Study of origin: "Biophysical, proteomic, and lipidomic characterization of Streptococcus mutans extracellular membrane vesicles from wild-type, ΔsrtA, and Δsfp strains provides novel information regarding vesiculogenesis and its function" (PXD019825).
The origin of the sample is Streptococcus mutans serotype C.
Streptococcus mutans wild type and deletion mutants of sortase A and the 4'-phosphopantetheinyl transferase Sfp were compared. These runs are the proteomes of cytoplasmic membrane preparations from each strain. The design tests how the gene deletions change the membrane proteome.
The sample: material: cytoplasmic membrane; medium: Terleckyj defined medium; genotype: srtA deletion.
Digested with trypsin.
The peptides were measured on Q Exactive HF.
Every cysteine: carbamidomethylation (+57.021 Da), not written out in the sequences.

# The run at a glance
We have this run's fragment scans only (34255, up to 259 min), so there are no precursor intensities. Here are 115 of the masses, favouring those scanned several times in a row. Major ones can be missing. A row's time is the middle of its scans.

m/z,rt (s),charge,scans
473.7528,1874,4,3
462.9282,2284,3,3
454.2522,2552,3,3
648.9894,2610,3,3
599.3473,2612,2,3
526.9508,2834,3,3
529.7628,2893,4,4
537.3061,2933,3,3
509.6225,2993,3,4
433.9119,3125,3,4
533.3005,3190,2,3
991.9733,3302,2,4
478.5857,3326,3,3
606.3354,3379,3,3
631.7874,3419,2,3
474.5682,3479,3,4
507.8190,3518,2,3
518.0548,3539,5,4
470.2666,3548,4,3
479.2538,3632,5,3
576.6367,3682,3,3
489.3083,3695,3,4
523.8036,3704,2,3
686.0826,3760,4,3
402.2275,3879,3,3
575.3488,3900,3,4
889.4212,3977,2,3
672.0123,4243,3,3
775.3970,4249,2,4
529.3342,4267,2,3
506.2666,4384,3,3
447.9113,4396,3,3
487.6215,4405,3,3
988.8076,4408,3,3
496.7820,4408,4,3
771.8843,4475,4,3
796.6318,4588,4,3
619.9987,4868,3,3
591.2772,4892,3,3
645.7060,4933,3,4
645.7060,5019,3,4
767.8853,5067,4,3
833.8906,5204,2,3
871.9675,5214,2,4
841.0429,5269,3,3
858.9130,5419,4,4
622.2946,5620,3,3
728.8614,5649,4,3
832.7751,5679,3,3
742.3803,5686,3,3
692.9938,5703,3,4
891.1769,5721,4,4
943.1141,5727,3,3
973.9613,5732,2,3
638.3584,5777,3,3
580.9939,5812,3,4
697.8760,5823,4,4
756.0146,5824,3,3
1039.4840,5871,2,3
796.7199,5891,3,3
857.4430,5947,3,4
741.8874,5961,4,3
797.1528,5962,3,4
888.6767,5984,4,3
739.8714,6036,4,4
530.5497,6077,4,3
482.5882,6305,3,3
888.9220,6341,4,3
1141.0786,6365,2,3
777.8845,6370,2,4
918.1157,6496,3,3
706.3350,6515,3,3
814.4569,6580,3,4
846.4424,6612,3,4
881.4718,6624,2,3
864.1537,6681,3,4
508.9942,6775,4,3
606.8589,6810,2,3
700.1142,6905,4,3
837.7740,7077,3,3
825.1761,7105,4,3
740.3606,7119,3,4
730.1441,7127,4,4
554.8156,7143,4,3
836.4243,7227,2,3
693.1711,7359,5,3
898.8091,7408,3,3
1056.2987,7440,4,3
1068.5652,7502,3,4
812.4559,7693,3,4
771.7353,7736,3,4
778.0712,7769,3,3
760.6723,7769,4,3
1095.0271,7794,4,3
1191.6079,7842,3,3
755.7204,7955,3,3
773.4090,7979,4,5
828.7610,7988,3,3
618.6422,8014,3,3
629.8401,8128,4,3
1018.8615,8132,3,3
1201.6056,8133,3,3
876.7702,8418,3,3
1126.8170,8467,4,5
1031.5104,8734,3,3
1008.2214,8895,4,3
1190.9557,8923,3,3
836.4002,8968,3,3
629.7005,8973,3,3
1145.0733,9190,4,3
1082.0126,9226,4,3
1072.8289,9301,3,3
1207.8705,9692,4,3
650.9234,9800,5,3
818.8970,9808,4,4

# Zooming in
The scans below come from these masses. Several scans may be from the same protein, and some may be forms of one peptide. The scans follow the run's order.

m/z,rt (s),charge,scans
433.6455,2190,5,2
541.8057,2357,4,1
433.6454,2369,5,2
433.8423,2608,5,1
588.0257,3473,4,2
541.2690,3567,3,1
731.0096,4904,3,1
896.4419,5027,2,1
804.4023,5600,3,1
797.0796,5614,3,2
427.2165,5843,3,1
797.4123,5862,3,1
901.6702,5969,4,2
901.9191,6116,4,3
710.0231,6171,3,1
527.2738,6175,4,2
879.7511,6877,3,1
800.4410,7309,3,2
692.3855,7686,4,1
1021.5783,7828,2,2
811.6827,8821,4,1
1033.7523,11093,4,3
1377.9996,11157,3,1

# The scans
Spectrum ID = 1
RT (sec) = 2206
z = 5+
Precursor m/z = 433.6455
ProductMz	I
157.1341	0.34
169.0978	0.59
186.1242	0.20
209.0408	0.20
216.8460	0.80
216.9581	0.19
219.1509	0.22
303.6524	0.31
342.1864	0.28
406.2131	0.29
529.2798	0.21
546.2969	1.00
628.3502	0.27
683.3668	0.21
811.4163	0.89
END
Peak assignments: 546.2969 = y5; 811.4163 = y8; 169.0978 = internal AP; 157.1341 = a2; 406.2131 = y8 2+; 342.1864 = y6 2+; 628.3502 = y18 3+; 683.3668 = y6; 529.2798 = y10 2+; 186.1242 = internal GK
Rank 1: IAPALKDGKNVFVGAHGNSIR (confidence 90%)
From: 2,3-bisphosphoglycerate-dependent phosphoglycerate mutase (gpmA, P59161)

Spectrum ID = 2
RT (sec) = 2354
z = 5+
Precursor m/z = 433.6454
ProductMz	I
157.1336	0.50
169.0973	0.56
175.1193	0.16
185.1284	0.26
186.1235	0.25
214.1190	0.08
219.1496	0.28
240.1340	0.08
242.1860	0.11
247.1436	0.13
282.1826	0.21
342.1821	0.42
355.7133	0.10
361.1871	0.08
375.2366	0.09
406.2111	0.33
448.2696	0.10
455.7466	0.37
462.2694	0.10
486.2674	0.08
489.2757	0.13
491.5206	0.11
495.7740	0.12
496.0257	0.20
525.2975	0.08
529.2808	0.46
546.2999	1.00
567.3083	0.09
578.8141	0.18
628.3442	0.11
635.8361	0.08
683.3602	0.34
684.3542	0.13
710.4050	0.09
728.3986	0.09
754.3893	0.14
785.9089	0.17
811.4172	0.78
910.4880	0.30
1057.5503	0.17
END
The same precursor as scan 1, but 2 min later. The peaks in common include scan 1's y5, y6, y6 2+, y8, y8 2+, y10 2+ and y18 3+.
Peak assignments: 546.2999 = y5; 811.4172 = y8; 169.0973 = internal AP; 157.1336 = a2; 529.2808 = y10 2+; 342.1821 = y6 2+; 455.7466 = y9 2+; 683.3602 = y6; 406.2111 = y8 2+; 910.4880 = y9; 219.1496 = internal VF-CO; 185.1284 = b2; 186.1235 = internal GK; 282.1826 = b3; 578.8141 = y11 2+; 1057.5503 = y10; 785.9089 = y15 2+; 175.1193 = y1; 754.3893 = y7; 247.1436 = internal VF; 489.2757 = y4; 242.1860 = internal LK; 628.3442 = y18 3+; 728.3986 = y14 2+; 375.2366 = y3; 240.1340 = internal APA; 635.8361 = y12 2+; 214.1190 = internal NV; 361.1871 = internal NVF
Rank 1: IAPALKDGKNVFVGAHGNSIR (confidence 99%)
From: 2,3-bisphosphoglycerate-dependent phosphoglycerate mutase (gpmA, P59161)

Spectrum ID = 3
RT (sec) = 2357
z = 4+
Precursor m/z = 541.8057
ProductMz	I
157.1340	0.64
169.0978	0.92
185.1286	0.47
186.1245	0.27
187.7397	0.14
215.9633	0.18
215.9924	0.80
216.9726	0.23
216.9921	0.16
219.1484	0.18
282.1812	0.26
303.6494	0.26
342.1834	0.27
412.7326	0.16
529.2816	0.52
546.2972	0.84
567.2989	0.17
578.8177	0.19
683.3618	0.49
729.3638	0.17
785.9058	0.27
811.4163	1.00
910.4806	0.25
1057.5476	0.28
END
Same neutral mass as scan 1, at another charge, but 3 min later. Shared peaks include that scan's y5, y6, y6 2+, y8 and y10 2+.
Peak assignments: 811.4163 = y8; 169.0978 = internal AP; 546.2972 = y5; 157.1340 = a2; 529.2816 = y10 2+; 683.3618 = y6; 185.1286 = b2; 1057.5476 = y10; 186.1245 = internal GK; 785.9058 = y15 2+; 342.1834 = y6 2+; 282.1812 = b3; 910.4806 = y9; 578.8177 = y11 2+
Rank 1: IAPALKDGKNVFVGAHGNSIR (confidence 90%)
From: 2,3-bisphosphoglycerate-dependent phosphoglycerate mutase (gpmA, P59161)

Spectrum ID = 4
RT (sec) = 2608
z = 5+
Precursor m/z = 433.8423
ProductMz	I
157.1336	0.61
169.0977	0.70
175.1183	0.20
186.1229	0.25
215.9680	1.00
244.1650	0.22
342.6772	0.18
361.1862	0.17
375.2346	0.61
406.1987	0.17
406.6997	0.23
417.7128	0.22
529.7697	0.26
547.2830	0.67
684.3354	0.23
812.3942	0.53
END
Relative to scan 3, the neutral mass is about 0.98 Da heavier. Shifted by that mass, divided by the ion's charge: that scan's y5 to 547.2830, y6 to 684.3354, y6 2+ to 342.6772, y8 to 812.3942, y10 2+ to 529.7697.
Peak assignments: 169.0977 = internal AP; 547.2830 = y5; 375.2346 = y3; 157.1336 = a2; 812.3942 = y8; 529.7697 = y10 2+; 186.1229 = internal GK; 406.6997 = y8 2+; 684.3354 = y6; 175.1183 = y1; 342.6772 = y6 2+; 361.1862 = internal NVF
Rank 1: IAPALKDGKNVFVGAHGN[Deamidated]SIR (confidence 90%)
From: 2,3-bisphosphoglycerate-dependent phosphoglycerate mutase (gpmA, P59161)

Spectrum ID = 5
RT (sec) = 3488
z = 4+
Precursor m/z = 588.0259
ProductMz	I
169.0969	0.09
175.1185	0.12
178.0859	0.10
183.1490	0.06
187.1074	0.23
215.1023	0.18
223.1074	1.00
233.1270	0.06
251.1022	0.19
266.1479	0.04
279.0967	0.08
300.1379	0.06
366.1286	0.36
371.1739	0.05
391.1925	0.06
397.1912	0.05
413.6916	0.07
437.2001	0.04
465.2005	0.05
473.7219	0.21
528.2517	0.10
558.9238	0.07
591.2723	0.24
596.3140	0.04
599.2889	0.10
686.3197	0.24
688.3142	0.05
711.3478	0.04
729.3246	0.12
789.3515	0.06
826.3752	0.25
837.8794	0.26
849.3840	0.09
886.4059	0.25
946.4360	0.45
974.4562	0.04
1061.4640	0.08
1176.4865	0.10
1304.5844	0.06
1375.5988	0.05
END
Peak assignments: 223.1074 = a2; 946.4360 = y8; 366.1286 = b3; 837.8794 = y15 2+; 886.4059 = y16 2+; 686.3197 = y6; 591.2723 = y16 3+; 187.1074 = internal DV-CO; 473.7219 = y8 2+; 251.1022 = b2; 215.1023 = internal DV; 175.1185 = y1; 528.2517 = y4; 1176.4865 = y10; 599.2889 = y5; 849.3840 = y7; 169.0969 = internal PA; 279.0967 = internal YD; 1061.4640 = y9; 558.9238 = y15 3+; 789.3515 = y14 2+; 391.1925 = y3; 300.1379 = internal PAM; 1304.5844 = y11; 371.1739 = internal PAMA; 688.3142 = y12 2+; 465.2005 = b4; 397.1912 = internal PPAM; 974.4562 = b9; 437.2001 = a4; 266.1479 = internal PPA
Rank 1: SYDVLPPAMAKDDPYSAHTDR (confidence 99%)
From: 2,3-bisphosphoglycerate-dependent phosphoglycerate mutase (gpmA, P59161)

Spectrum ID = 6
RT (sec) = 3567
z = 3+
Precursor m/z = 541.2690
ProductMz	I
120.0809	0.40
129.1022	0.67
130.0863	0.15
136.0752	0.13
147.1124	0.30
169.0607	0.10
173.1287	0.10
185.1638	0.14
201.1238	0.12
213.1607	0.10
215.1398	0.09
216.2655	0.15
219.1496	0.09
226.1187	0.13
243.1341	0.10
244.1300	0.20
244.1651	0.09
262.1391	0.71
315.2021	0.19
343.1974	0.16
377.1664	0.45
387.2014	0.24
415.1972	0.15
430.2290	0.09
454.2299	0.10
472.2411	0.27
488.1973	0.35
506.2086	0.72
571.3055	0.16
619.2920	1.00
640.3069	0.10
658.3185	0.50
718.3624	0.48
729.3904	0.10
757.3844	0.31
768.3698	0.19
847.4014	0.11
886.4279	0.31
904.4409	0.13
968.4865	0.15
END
Peak assignments: 619.2920 = y5; 506.2086 = y4; 262.1391 = y2; 129.1022 = y1-H2O; 658.3185 = b6-H2O; 718.3624 = y6; 377.1664 = y3; 120.0809 = imm. F; 488.1973 = y4-H2O; 757.3844 = b7-H2O; 886.4279 = b8-H2O; 147.1124 = y1; 472.2411 = internal KDVE; 244.1300 = y2-H2O; 343.1974 = internal VKD; 130.0863 = y1-NH3; 415.1972 = b4-H2O; 185.1638 = internal VI-CO; 904.4409 = b8; 847.4014 = y7; 243.1341 = internal IE; 213.1607 = internal VI; 169.0607 = b2-H2O; 215.1398 = internal IE-CO
Rank 1: EGFVKDVEVIEDDK (confidence 99%)
From: Small ribosomal subunit protein uS8 (rpsH, Q8DS27)

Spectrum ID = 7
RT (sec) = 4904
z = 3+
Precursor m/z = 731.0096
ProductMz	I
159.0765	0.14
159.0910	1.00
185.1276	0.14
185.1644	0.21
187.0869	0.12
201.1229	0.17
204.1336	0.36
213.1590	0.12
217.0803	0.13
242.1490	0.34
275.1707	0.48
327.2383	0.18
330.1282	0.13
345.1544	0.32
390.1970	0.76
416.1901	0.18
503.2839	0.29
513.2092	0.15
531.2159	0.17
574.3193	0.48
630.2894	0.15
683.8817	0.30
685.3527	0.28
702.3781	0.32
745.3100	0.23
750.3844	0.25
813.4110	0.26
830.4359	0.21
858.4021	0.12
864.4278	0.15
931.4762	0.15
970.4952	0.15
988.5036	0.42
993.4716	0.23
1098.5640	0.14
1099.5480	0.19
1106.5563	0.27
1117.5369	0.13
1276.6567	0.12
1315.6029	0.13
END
Peak assignments: 159.0910 = imm. W; 390.1970 = y4; 574.3193 = y6; 275.1707 = y3; 988.5036 = y10; 204.1336 = y2; 702.3781 = y7; 345.1544 = b3; 503.2839 = y5; 685.3527 = y7-NH3; 813.4110 = y8-NH3; 745.3100 = b7; 830.4359 = y8; 1099.5480 = y11-H2O; 416.1901 = b4; 531.2159 = b5; 201.1229 = internal LS; 513.2092 = b5-H2O; 630.2894 = b6; 970.4952 = y10-H2O; 931.4762 = y9; 159.0765 = b2; 185.1276 = internal AI; 330.1282 = internal DVD; 1315.6029 = y13-H2O; 217.0803 = internal SE; 1117.5369 = y11; 858.4021 = b8; 187.0869 = y4-NH3 2+
Rank 1: TGWADVDLSEEGTQQAIDAGK (confidence 99%)
From: 2,3-bisphosphoglycerate-dependent phosphoglycerate mutase (gpmA, P59161)

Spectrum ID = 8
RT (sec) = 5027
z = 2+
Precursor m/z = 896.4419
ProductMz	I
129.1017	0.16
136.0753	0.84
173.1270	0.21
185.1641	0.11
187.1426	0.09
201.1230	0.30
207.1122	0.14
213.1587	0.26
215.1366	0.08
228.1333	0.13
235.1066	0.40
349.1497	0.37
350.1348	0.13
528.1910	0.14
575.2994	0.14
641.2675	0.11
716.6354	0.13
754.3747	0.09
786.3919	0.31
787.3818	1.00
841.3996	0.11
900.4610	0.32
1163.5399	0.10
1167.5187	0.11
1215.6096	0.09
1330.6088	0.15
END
Peak assignments: 787.3818 = y7; 136.0753 = imm. Y; 235.1066 = b2; 349.1497 = b3; 900.4610 = y8; 201.1230 = internal TV; 213.1587 = internal VI; 173.1270 = internal TV-CO; 129.1017 = y1-H2O; 575.2994 = y5; 207.1122 = a2; 528.1910 = internal PDAEN[Deamidated]; 228.1333 = internal NL; 185.1641 = internal VI-CO; 1215.6096 = y11
Rank 1: YANLDDTVIPDAEN[Deamidated]LK (confidence 80%)
From: 2,3-bisphosphoglycerate-dependent phosphoglycerate mutase (gpmA, P59161), if the peptide is right

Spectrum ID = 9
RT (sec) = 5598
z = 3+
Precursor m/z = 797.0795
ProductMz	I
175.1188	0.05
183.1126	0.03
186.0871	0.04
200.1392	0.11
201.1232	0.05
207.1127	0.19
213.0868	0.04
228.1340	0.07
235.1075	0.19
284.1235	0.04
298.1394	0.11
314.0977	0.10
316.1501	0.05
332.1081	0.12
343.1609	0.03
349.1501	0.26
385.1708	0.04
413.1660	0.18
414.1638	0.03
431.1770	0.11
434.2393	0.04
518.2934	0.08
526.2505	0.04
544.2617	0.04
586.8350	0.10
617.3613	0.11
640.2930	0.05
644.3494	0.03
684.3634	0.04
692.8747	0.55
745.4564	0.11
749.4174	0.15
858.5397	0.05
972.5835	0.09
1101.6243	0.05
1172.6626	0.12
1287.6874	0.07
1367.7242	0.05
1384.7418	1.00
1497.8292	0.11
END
Peak assignments: 1384.7418 = y12; 692.8747 = y12 2+; 349.1501 = b3; 235.1075 = b2; 207.1127 = a2; 413.1660 = internal PDAE; 749.4174 = y13 2+; 1172.6626 = y10; 332.1081 = internal DDT; 745.4564 = y6; 200.1392 = internal NL-CO; 298.1394 = internal DTV-H2O; 431.1770 = internal DDTV; 1497.8292 = y13; 617.3613 = y5; 586.8350 = y10 2+; 314.0977 = internal DDT-H2O; 972.5835 = y8; 518.2934 = y4; 228.1340 = internal NL; 1287.6874 = y11; 640.2930 = internal PDAENL; 1101.6243 = y9; 201.1232 = internal TV; 858.5397 = y7; 316.1501 = internal DTV; 1367.7242 = y12-NH3; 175.1188 = y1; 284.1235 = internal PDA; 186.0871 = internal AN; 684.3634 = y12-NH3 2+; 213.0868 = internal PD; 183.1126 = internal TV-H2O; 343.1609 = internal NLD; 644.3494 = y11 2+
Rank 1: YANLDDTVIPDAENLKVTLER (confidence 99%)
From: 2,3-bisphosphoglycerate-dependent phosphoglycerate mutase (gpmA, P59161)

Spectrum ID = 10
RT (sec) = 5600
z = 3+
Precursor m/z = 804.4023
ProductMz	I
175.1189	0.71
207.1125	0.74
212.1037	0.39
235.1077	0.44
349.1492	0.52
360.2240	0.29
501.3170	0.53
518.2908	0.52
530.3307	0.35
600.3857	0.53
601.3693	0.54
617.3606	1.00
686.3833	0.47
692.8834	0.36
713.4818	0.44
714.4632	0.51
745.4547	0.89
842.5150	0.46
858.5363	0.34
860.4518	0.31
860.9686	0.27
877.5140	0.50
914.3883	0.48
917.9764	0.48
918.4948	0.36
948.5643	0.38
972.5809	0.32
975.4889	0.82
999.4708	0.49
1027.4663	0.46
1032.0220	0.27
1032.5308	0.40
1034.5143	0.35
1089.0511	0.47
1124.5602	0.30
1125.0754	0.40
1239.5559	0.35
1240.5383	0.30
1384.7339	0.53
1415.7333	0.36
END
Compared with scan 9, the neutral mass is about 21.97 Da heavier. The peaks in common include that scan's b3, y1, y4, y5, y6, y7, y8 and y12.
Peak assignments: 617.3606 = y5; 745.4547 = y6; 975.4889 = y17 2+; 207.1125 = a2; 175.1189 = y1; 1384.7339 = y12; 518.2908 = y4; 349.1492 = b3; 999.4708 = a9; 917.9764 = y16 2+; 914.3883 = b8; 1089.0511 = y19 2+; 1027.4663 = b9; 235.1077 = b2; 1032.5308 = y18 2+ isotope; 1239.5559 = b11; 858.5363 = y7; 972.5809 = y8; 1124.5602 = y20 2+; 1032.0220 = y18 2+
Rank 1: YANLDDTVIPDAENLKVTLER, carrying a sodium ion in place of a proton (+21.982 Da) at an undetermined site (confidence 90%)
From: 2,3-bisphosphoglycerate-dependent phosphoglycerate mutase (gpmA, P59161)

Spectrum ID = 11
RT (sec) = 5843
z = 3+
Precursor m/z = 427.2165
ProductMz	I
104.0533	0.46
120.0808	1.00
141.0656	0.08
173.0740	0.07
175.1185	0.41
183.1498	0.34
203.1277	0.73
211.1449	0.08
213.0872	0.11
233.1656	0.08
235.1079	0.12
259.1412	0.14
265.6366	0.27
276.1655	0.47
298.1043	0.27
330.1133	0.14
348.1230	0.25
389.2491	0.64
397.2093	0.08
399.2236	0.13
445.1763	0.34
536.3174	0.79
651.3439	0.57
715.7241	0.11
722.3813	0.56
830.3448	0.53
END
Peak assignments: 120.0808 = imm. F; 536.3174 = y4; 389.2491 = y3; 651.3439 = y5; 722.3813 = y6; 276.1655 = y2; 104.0533 = imm. M; 175.1185 = y1; 445.1763 = b4; 183.1498 = internal PI-CO; 348.1230 = b3; 259.1412 = y2-NH3; 330.1133 = b3-H2O; 213.0872 = internal DP; 211.1449 = internal PI; 397.2093 = internal DPIA
Rank 1: MTDPIADFLTR (confidence 99%)
From: Small ribosomal subunit protein uS8 (rpsH, Q8DS27)

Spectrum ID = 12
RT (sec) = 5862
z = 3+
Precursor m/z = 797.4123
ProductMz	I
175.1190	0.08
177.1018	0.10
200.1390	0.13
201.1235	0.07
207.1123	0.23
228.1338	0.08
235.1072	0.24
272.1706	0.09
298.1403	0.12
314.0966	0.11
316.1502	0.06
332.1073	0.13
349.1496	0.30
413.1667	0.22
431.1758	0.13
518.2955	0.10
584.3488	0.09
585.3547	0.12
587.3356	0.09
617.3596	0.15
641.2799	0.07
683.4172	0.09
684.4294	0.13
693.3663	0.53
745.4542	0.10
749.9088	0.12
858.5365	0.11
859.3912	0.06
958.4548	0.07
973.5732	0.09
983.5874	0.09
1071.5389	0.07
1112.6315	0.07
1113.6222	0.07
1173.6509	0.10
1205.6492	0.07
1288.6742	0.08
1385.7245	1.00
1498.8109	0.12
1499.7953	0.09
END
Compared with scan 9, this peptide measures about 1.00 Da heavier. Shared peaks include that scan's b2, b3, y1, y4, y5, y6 and y7. Shifted by that mass, divided by the ion's charge: scan 9's y8 to 973.5732, y10 to 1173.6509, y10 2+ to 587.3356, y11 to 1288.6742, y12 to 1385.7245.
Peak assignments: 1385.7245 = y12; 693.3663 = y12 2+; 349.1496 = b3; 235.1072 = b2; 207.1123 = a2; 413.1667 = internal PDAE; 617.3596 = y5; 332.1073 = internal DDT; 431.1758 = internal DDTV; 200.1390 = internal NL-CO; 749.9088 = y13 2+; 1498.8109 = y13; 298.1403 = internal DTV-H2O; 314.0966 = internal DDT-H2O; 858.5365 = y7; 518.2955 = y4; 1173.6509 = y10; 745.4542 = y6; 587.3356 = y10 2+; 973.5732 = y8; 175.1190 = y1; 228.1338 = internal NL; 1288.6742 = y11; 201.1235 = internal TV; 641.2799 = internal PDAEN[Deamidated]L; 316.1502 = internal DTV
Rank 1: YANLDDTVIPDAEN[Deamidated]LKVTLER (confidence 99%)
From: 2,3-bisphosphoglycerate-dependent phosphoglycerate mutase (gpmA, P59161)

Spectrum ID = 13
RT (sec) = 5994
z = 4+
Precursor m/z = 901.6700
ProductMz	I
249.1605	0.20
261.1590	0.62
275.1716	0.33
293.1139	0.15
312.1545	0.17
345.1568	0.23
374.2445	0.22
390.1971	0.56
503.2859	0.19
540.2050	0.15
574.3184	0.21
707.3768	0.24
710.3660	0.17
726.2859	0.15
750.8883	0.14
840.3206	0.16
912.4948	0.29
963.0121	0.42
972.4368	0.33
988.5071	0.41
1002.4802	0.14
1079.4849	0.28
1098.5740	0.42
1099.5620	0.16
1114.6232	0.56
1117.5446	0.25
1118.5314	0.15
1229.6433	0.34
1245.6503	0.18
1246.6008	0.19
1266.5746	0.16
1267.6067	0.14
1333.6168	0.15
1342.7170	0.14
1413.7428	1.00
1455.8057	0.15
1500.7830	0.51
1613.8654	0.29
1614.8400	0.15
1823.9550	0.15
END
Against scan 7, this peptide measures about 1412.64 Da heavier. The peaks in common include that scan's y3, y4, y5, y6, y10 and y11.
Peak assignments: 390.1971 = y4; 988.5071 = y10; 275.1716 = y3; 972.4368 = b17 2+; 1079.4849 = b19 2+; 1117.5446 = y11; 345.1568 = internal TGW; 574.3184 = y6; 503.2859 = y5; 1246.6008 = y12; 1266.5746 = b11; 840.3206 = b7; 1333.6168 = y13; 726.2859 = b6; 540.2050 = b5
Rank 1: HGESEWNKANLFTGWADVDLSEEGTQQAIDAGK (confidence 90%)
From: 2,3-bisphosphoglycerate-dependent phosphoglycerate mutase (gpmA, P59161)
Looks chimeric with: FIIYENPDVLSPAFGTNTLTHNIK/3 at m/z 902.13, with 261.1590 = b2; 374.2445 = b3; 1245.6503 = y11; 1413.7428 = y13; 1500.7830 = y14; 1613.8654 = y15

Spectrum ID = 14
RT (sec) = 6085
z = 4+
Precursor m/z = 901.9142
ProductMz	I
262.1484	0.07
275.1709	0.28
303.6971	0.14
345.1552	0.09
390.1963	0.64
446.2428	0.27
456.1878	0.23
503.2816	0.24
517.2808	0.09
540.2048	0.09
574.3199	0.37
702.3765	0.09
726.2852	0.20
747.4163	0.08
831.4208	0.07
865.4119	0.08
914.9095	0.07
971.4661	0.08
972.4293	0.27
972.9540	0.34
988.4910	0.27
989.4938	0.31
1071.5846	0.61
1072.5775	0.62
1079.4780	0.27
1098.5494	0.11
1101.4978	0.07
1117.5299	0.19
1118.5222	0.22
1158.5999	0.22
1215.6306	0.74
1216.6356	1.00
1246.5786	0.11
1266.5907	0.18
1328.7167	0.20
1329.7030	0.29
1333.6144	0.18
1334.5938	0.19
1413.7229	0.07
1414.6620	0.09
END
Relative to scan 13, the neutral mass is about 0.98 Da heavier. The peaks in common include that scan's b6, b11, b17 2+, b19 2+, y3, y4, y5 and y6. Shifted by that mass: that scan's y10 to 989.4938, y11 to 1118.5222, y13 to 1334.5938.
Peak assignments: 390.1963 = y4; 574.3199 = y6; 989.4938 = y10; 275.1709 = y3; 1079.4780 = b19 2+; 972.4293 = b17 2+; 503.2816 = y5; 1118.5222 = y11; 726.2852 = b6; 1334.5938 = y13; 1266.5907 = b11; 540.2048 = b5; 702.3765 = y7; 345.1552 = internal TGW; 971.4661 = y10-H2O; 831.4208 = y8; 914.9095 = b16 2+; 1101.4978 = y11-NH3
Rank 1: HGESEWNKANLFTGWADVDLSEEGTQ[Deamidated]QAIDAGK (confidence 80%); or HGESEWNKANLFTGWADVDLSEEGTQQ[Deamidated]AIDAGK (confidence 5%)
Same sequence; the site is what is uncertain.
From: 2,3-bisphosphoglycerate-dependent phosphoglycerate mutase (gpmA, P59161)

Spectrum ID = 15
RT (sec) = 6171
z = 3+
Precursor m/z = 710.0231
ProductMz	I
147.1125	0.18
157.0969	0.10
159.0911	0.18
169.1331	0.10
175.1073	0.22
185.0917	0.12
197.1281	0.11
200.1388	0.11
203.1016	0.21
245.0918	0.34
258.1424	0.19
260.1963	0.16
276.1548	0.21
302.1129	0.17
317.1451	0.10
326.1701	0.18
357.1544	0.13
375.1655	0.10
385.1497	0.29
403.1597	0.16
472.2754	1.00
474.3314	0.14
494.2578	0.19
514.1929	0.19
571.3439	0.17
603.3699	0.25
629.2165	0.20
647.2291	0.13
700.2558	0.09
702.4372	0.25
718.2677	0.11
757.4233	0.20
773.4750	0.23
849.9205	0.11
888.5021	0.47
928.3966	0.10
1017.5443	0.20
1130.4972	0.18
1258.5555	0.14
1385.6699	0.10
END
Peak assignments: 472.2754 = y4; 175.1073 = a2; 276.1548 = y2; 203.1016 = b2; 757.4233 = y6; 258.1424 = y2-H2O; 159.0911 = imm. W; 147.1125 = y1; 1130.4972 = b10; 326.1701 = internal PVE; 571.3439 = y5; 1258.5555 = b11; 185.0917 = b2-H2O; 849.9205 = y14 2+; 197.1281 = internal VP; 1385.6699 = y11; 317.1451 = b3; 169.1331 = internal VP-CO
Rank 1: TTNLALEYSDQLWVPVEK plus a sodium ion in place of a proton (+21.982 Da), site not determined (confidence 90%)
From: 2,3-bisphosphoglycerate-dependent phosphoglycerate mutase (gpmA, P59161)

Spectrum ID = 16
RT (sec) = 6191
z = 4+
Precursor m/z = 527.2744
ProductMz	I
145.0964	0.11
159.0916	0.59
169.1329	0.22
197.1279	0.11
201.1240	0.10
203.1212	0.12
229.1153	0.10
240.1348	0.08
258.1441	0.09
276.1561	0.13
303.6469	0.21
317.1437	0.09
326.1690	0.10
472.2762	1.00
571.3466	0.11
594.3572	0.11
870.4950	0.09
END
Against scan 15, this peptide measures about 21.98 Da lighter. The peaks in common include scan 15's b3, y2, y4 and y5.
Peak assignments: 472.2762 = y4; 159.0916 = imm. W; 169.1329 = internal VP-CO; 276.1561 = y2; 197.1279 = internal VP; 571.3466 = y5; 326.1690 = internal PVE; 870.4950 = y7; 258.1441 = y2-H2O; 317.1437 = b3
Rank 1: TTNLALEYSDQLWVPVEK (confidence 90%)
From: 2,3-bisphosphoglycerate-dependent phosphoglycerate mutase (gpmA, P59161)

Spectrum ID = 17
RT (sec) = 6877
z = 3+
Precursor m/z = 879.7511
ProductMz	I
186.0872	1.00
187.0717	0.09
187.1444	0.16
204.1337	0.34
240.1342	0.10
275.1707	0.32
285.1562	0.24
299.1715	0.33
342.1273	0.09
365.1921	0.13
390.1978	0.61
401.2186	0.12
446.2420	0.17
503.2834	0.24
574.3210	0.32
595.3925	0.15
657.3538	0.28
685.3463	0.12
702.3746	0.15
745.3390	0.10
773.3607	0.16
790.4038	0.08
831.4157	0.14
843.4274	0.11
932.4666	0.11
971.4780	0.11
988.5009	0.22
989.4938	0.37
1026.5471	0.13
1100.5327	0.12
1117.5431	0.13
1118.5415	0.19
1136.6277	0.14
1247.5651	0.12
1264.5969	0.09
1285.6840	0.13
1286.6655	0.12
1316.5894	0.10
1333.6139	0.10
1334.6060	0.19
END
Relative to scan 7, this peptide measures about 446.22 Da heavier. The peaks in common include scan 7's y2, y3, y4, y5, y6 and y7.
Peak assignments: 186.0872 = b2; 390.1978 = y4; 989.4938 = y10; 204.1337 = y2; 299.1715 = b3; 574.3210 = y6; 275.1707 = y3; 503.2834 = y5; 1118.5415 = y11; 1334.6060 = y13; 446.2420 = b4; 773.3607 = b7-NH3; 702.3746 = y7; 831.4157 = y8; 1100.5327 = y11-H2O; 1247.5651 = y12; 685.3463 = y7-NH3; 932.4666 = y9; 843.4274 = b8-H2O; 971.4780 = y10-H2O; 1316.5894 = y13-H2O; 187.0717 = internal AD
Rank 1: ANLFTGWADVDLSEEGTQ[Deamidated]QAIDAGK (confidence 95%)
From: 2,3-bisphosphoglycerate-dependent phosphoglycerate mutase (gpmA, P59161)

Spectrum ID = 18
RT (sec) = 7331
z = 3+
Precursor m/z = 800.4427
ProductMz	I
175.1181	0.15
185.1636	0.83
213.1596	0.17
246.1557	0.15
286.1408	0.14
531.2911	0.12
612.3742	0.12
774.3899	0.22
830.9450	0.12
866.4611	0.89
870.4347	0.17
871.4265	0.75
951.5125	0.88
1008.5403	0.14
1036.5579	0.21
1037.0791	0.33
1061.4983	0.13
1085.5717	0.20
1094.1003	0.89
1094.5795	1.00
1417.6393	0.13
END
Peak assignments: 866.4611 = y16 2+; 1094.1003 = y21 2+; 951.5125 = y18 2+; 185.1636 = a2; 774.3899 = y14 2+; 1036.5579 = y20 2+; 1085.5717 = y21-NH3 2+; 213.1596 = b2; 175.1181 = y1; 246.1557 = y2; 286.1408 = internal LN[Deamidated]G; 830.9450 = y15 2+; 531.2911 = y4
Rank 1: VLN[Deamidated]GLGIAIISTSEGLLTDREAR (confidence 30%)
From: Small ribosomal subunit protein uS8 (rpsH, Q8DS27), if the peptide is right

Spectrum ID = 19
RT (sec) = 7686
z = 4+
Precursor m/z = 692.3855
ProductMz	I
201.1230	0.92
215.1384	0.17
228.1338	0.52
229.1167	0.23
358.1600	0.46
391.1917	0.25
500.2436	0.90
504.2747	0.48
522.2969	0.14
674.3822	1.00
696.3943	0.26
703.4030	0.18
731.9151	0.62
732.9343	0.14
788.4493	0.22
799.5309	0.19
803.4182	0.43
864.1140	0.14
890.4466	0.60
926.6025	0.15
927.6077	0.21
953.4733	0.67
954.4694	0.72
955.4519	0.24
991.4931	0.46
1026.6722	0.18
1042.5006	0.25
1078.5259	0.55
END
Peak assignments: 674.3822 = y6; 201.1230 = internal IS; 500.2436 = b4; 731.9151 = b14 2+; 890.4466 = y8; 1078.5259 = y10; 228.1338 = internal LN; 504.2747 = y4; 991.4931 = y9; 803.4182 = y7; 696.3943 = b13 2+; 391.1917 = y3; 788.4493 = b15 2+; 215.1384 = internal LT
Rank 1: REDVPKVLNGLGIAIISTSEGLLTDR (confidence 90%)
From: Small ribosomal subunit protein uS8 (rpsH, Q8DS27)

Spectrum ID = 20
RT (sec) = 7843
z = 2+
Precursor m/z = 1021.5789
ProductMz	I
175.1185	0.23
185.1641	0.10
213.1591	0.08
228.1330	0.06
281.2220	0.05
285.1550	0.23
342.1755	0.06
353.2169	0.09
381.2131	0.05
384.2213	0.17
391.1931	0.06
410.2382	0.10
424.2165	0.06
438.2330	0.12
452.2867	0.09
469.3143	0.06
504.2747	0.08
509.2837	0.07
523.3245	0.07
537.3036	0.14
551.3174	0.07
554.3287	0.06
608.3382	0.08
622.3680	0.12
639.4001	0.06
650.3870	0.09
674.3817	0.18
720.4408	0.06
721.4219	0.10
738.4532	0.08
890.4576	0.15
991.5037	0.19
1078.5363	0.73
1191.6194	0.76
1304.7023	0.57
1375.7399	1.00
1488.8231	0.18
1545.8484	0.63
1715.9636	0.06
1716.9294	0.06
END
Relative to scan 19, the neutral mass is about 724.37 Da lighter. The peaks in common include scan 19's y3, y4, y6, y8, y9 and y10.
Peak assignments: 1375.7399 = y13; 1191.6194 = y11; 1078.5363 = y10; 1545.8484 = y15; 1304.7023 = y12; 285.1550 = internal LNG; 175.1185 = y1; 991.5037 = y9; 674.3817 = y6; 1488.8231 = y14; 384.2213 = b4; 890.4576 = y8; 537.3036 = b6-NH3; 185.1641 = a2; 721.4219 = b8-NH3; 650.3870 = b7-NH3; 213.1591 = b2; 504.2747 = y4; 738.4532 = b8; 1715.9636 = y17; 391.1931 = y3; 228.1330 = internal LN; 554.3287 = b6; 720.4408 = b8-H2O; 342.1755 = internal NGLG
Rank 1: VLNGLGIAIISTSEGLLTDR (confidence 99%)
From: Small ribosomal subunit protein uS8 (rpsH, Q8DS27)

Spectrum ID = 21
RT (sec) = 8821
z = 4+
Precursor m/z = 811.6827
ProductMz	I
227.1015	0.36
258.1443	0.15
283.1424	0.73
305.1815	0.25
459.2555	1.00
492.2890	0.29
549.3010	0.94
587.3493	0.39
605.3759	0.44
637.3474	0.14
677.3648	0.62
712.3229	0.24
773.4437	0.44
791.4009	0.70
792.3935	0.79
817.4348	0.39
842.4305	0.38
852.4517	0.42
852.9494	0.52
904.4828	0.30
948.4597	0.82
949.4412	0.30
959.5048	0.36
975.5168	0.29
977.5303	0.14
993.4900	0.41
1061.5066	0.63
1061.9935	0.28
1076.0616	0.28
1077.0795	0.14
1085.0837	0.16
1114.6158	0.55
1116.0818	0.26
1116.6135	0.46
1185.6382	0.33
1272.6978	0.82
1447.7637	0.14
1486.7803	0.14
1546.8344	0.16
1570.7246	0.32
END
Peak assignments: nothing assigned
Rank 1: none found

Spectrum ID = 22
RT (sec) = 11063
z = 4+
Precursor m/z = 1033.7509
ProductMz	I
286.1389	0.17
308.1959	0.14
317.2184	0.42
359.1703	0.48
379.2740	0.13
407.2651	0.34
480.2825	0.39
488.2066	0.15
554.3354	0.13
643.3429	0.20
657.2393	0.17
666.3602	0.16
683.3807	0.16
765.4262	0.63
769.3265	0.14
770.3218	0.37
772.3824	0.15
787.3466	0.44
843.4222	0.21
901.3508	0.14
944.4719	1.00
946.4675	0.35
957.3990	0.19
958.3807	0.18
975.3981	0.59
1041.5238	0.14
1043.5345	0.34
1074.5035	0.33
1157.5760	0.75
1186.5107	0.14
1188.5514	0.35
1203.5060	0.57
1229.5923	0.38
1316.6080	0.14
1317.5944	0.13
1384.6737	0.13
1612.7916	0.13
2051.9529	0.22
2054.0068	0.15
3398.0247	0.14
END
Peak assignments: 944.4719 = y8; 1157.5760 = y10; 975.3981 = b9; 1203.5060 = b11; 359.1703 = internal PNF; 787.3466 = b7; 317.2184 = y3; 480.2825 = y4; 1229.5923 = y21 2+; 770.3218 = b7-NH3; 1043.5345 = y9; 407.2651 = internal PPLV; 2051.9529 = y17; 843.4222 = y7; 643.3429 = y5; 957.3990 = b9-H2O; 958.3807 = b9-NH3; 286.1389 = internal GVE; 657.2393 = b6-NH3; 666.3602 = internal PNFPPL; 772.3824 = y6; 769.3265 = b7-H2O; 1186.5107 = b11-NH3; 308.1959 = internal PPL; 1316.6080 = b12; 901.3508 = b8-NH3; 554.3354 = internal PPLVF
Rank 1: QLSDDDIMGVEIPNFPPLVFEFDENLNVTAEYYLGK (confidence 90%)
From: 2,3-bisphosphoglycerate-dependent phosphoglycerate mutase (gpmA, P59161)

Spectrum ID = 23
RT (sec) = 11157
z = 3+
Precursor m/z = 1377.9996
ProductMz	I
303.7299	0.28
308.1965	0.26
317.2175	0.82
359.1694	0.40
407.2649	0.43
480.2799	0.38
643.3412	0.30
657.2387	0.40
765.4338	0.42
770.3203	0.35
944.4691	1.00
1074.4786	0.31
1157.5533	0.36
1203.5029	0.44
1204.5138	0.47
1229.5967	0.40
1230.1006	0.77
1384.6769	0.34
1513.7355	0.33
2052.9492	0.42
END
Same neutral mass as scan 22, in a different charge state, but 2 min later. Recurring here: scan 22's b11, y3, y4, y5, y8 and y21 2+.
Peak assignments: 944.4691 = y8; 317.2175 = y3; 1230.1006 = y21 2+ isotope; 1204.5138 = b11 isotope; 1203.5029 = b11; 407.2649 = internal PPLV; 359.1694 = internal PNF; 657.2387 = b6-NH3; 1229.5967 = y21 2+; 480.2799 = y4; 770.3203 = b7-NH3; 1513.7355 = y13; 1074.4786 = b10; 643.3412 = y5; 308.1965 = internal PPL
Rank 1: QLSDDDIMGVEIPNFPPLVFEFDENLNVTAEYYLGK (confidence 60%)
From: 2,3-bisphosphoglycerate-dependent phosphoglycerate mutase (gpmA, P59161), if the peptide is right

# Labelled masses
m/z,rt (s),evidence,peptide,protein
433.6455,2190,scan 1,IAPALKDGKNVFVGAHGNSIR,gpmA
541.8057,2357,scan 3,IAPALKDGKNVFVGAHGNSIR,gpmA
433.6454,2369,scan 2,IAPALKDGKNVFVGAHGNSIR,gpmA
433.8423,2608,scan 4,IAPALKDGKNVFVGAHGN[Deamidated]SIR,gpmA
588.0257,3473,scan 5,SYDVLPPAMAKDDPYSAHTDR,gpmA
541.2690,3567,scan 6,EGFVKDVEVIEDDK,rpsH
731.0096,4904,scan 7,TGWADVDLSEEGTQQAIDAGK,gpmA
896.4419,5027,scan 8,YANLDDTVIPDAEN[Deamidated]LK (uncertain),"gpmA, if the peptide is right"
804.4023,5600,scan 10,"YANLDDTVIPDAENLKVTLER, carrying a sodium ion in place of a proton (+21.982 Da) at an undetermined site",gpmA
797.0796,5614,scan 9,YANLDDTVIPDAENLKVTLER,gpmA
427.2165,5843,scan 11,MTDPIADFLTR,rpsH
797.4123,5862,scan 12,YANLDDTVIPDAEN[Deamidated]LKVTLER,gpmA
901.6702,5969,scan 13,HGESEWNKANLFTGWADVDLSEEGTQQAIDAGK,gpmA
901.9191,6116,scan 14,HGESEWNKANLFTGWADVDLSEEGTQ[Deamidated]QAIDAGK (site uncertain),gpmA
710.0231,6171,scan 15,"TTNLALEYSDQLWVPVEK, carrying a sodium ion in place of a proton (+21.982 Da) at an undetermined site",gpmA
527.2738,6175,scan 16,TTNLALEYSDQLWVPVEK,gpmA
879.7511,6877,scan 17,ANLFTGWADVDLSEEGTQ[Deamidated]QAIDAGK,gpmA
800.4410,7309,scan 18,VLN[Deamidated]GLGIAIISTSEGLLTDREAR (only a guess),"rpsH, if the peptide is right"
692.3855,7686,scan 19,REDVPKVLNGLGIAIISTSEGLLTDR,rpsH
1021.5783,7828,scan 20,VLNGLGIAIISTSEGLLTDR,rpsH
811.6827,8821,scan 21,unknown,-
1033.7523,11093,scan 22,QLSDDDIMGVEIPNFPPLVFEFDENLNVTAEYYLGK,gpmA
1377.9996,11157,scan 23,QLSDDDIMGVEIPNFPPLVFEFDENLNVTAEYYLGK (uncertain),"gpmA, if the peptide is right"

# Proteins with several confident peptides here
- Scans 1, 2, 3, 4, 5, 7, 9, 10, 12, 13, 14, 15, 16, 17 and 22: 8 peptides of 2,3-bisphosphoglycerate-dependent phosphoglycerate mutase (gpmA, P59161). These scans cover residues 9-41, 64-81, 116-136, 138-158, 167-187 and 195-230 of its 230 residues. Scans 8 and 23 may belong here too.
- Scans 6, 11, 19 and 20: 4 peptides of Small ribosomal subunit protein uS8 (rpsH, Q8DS27). These scans cover residues 3-13, 43-56 and 91-116 of its 132 residues. Scan 18 may belong here too.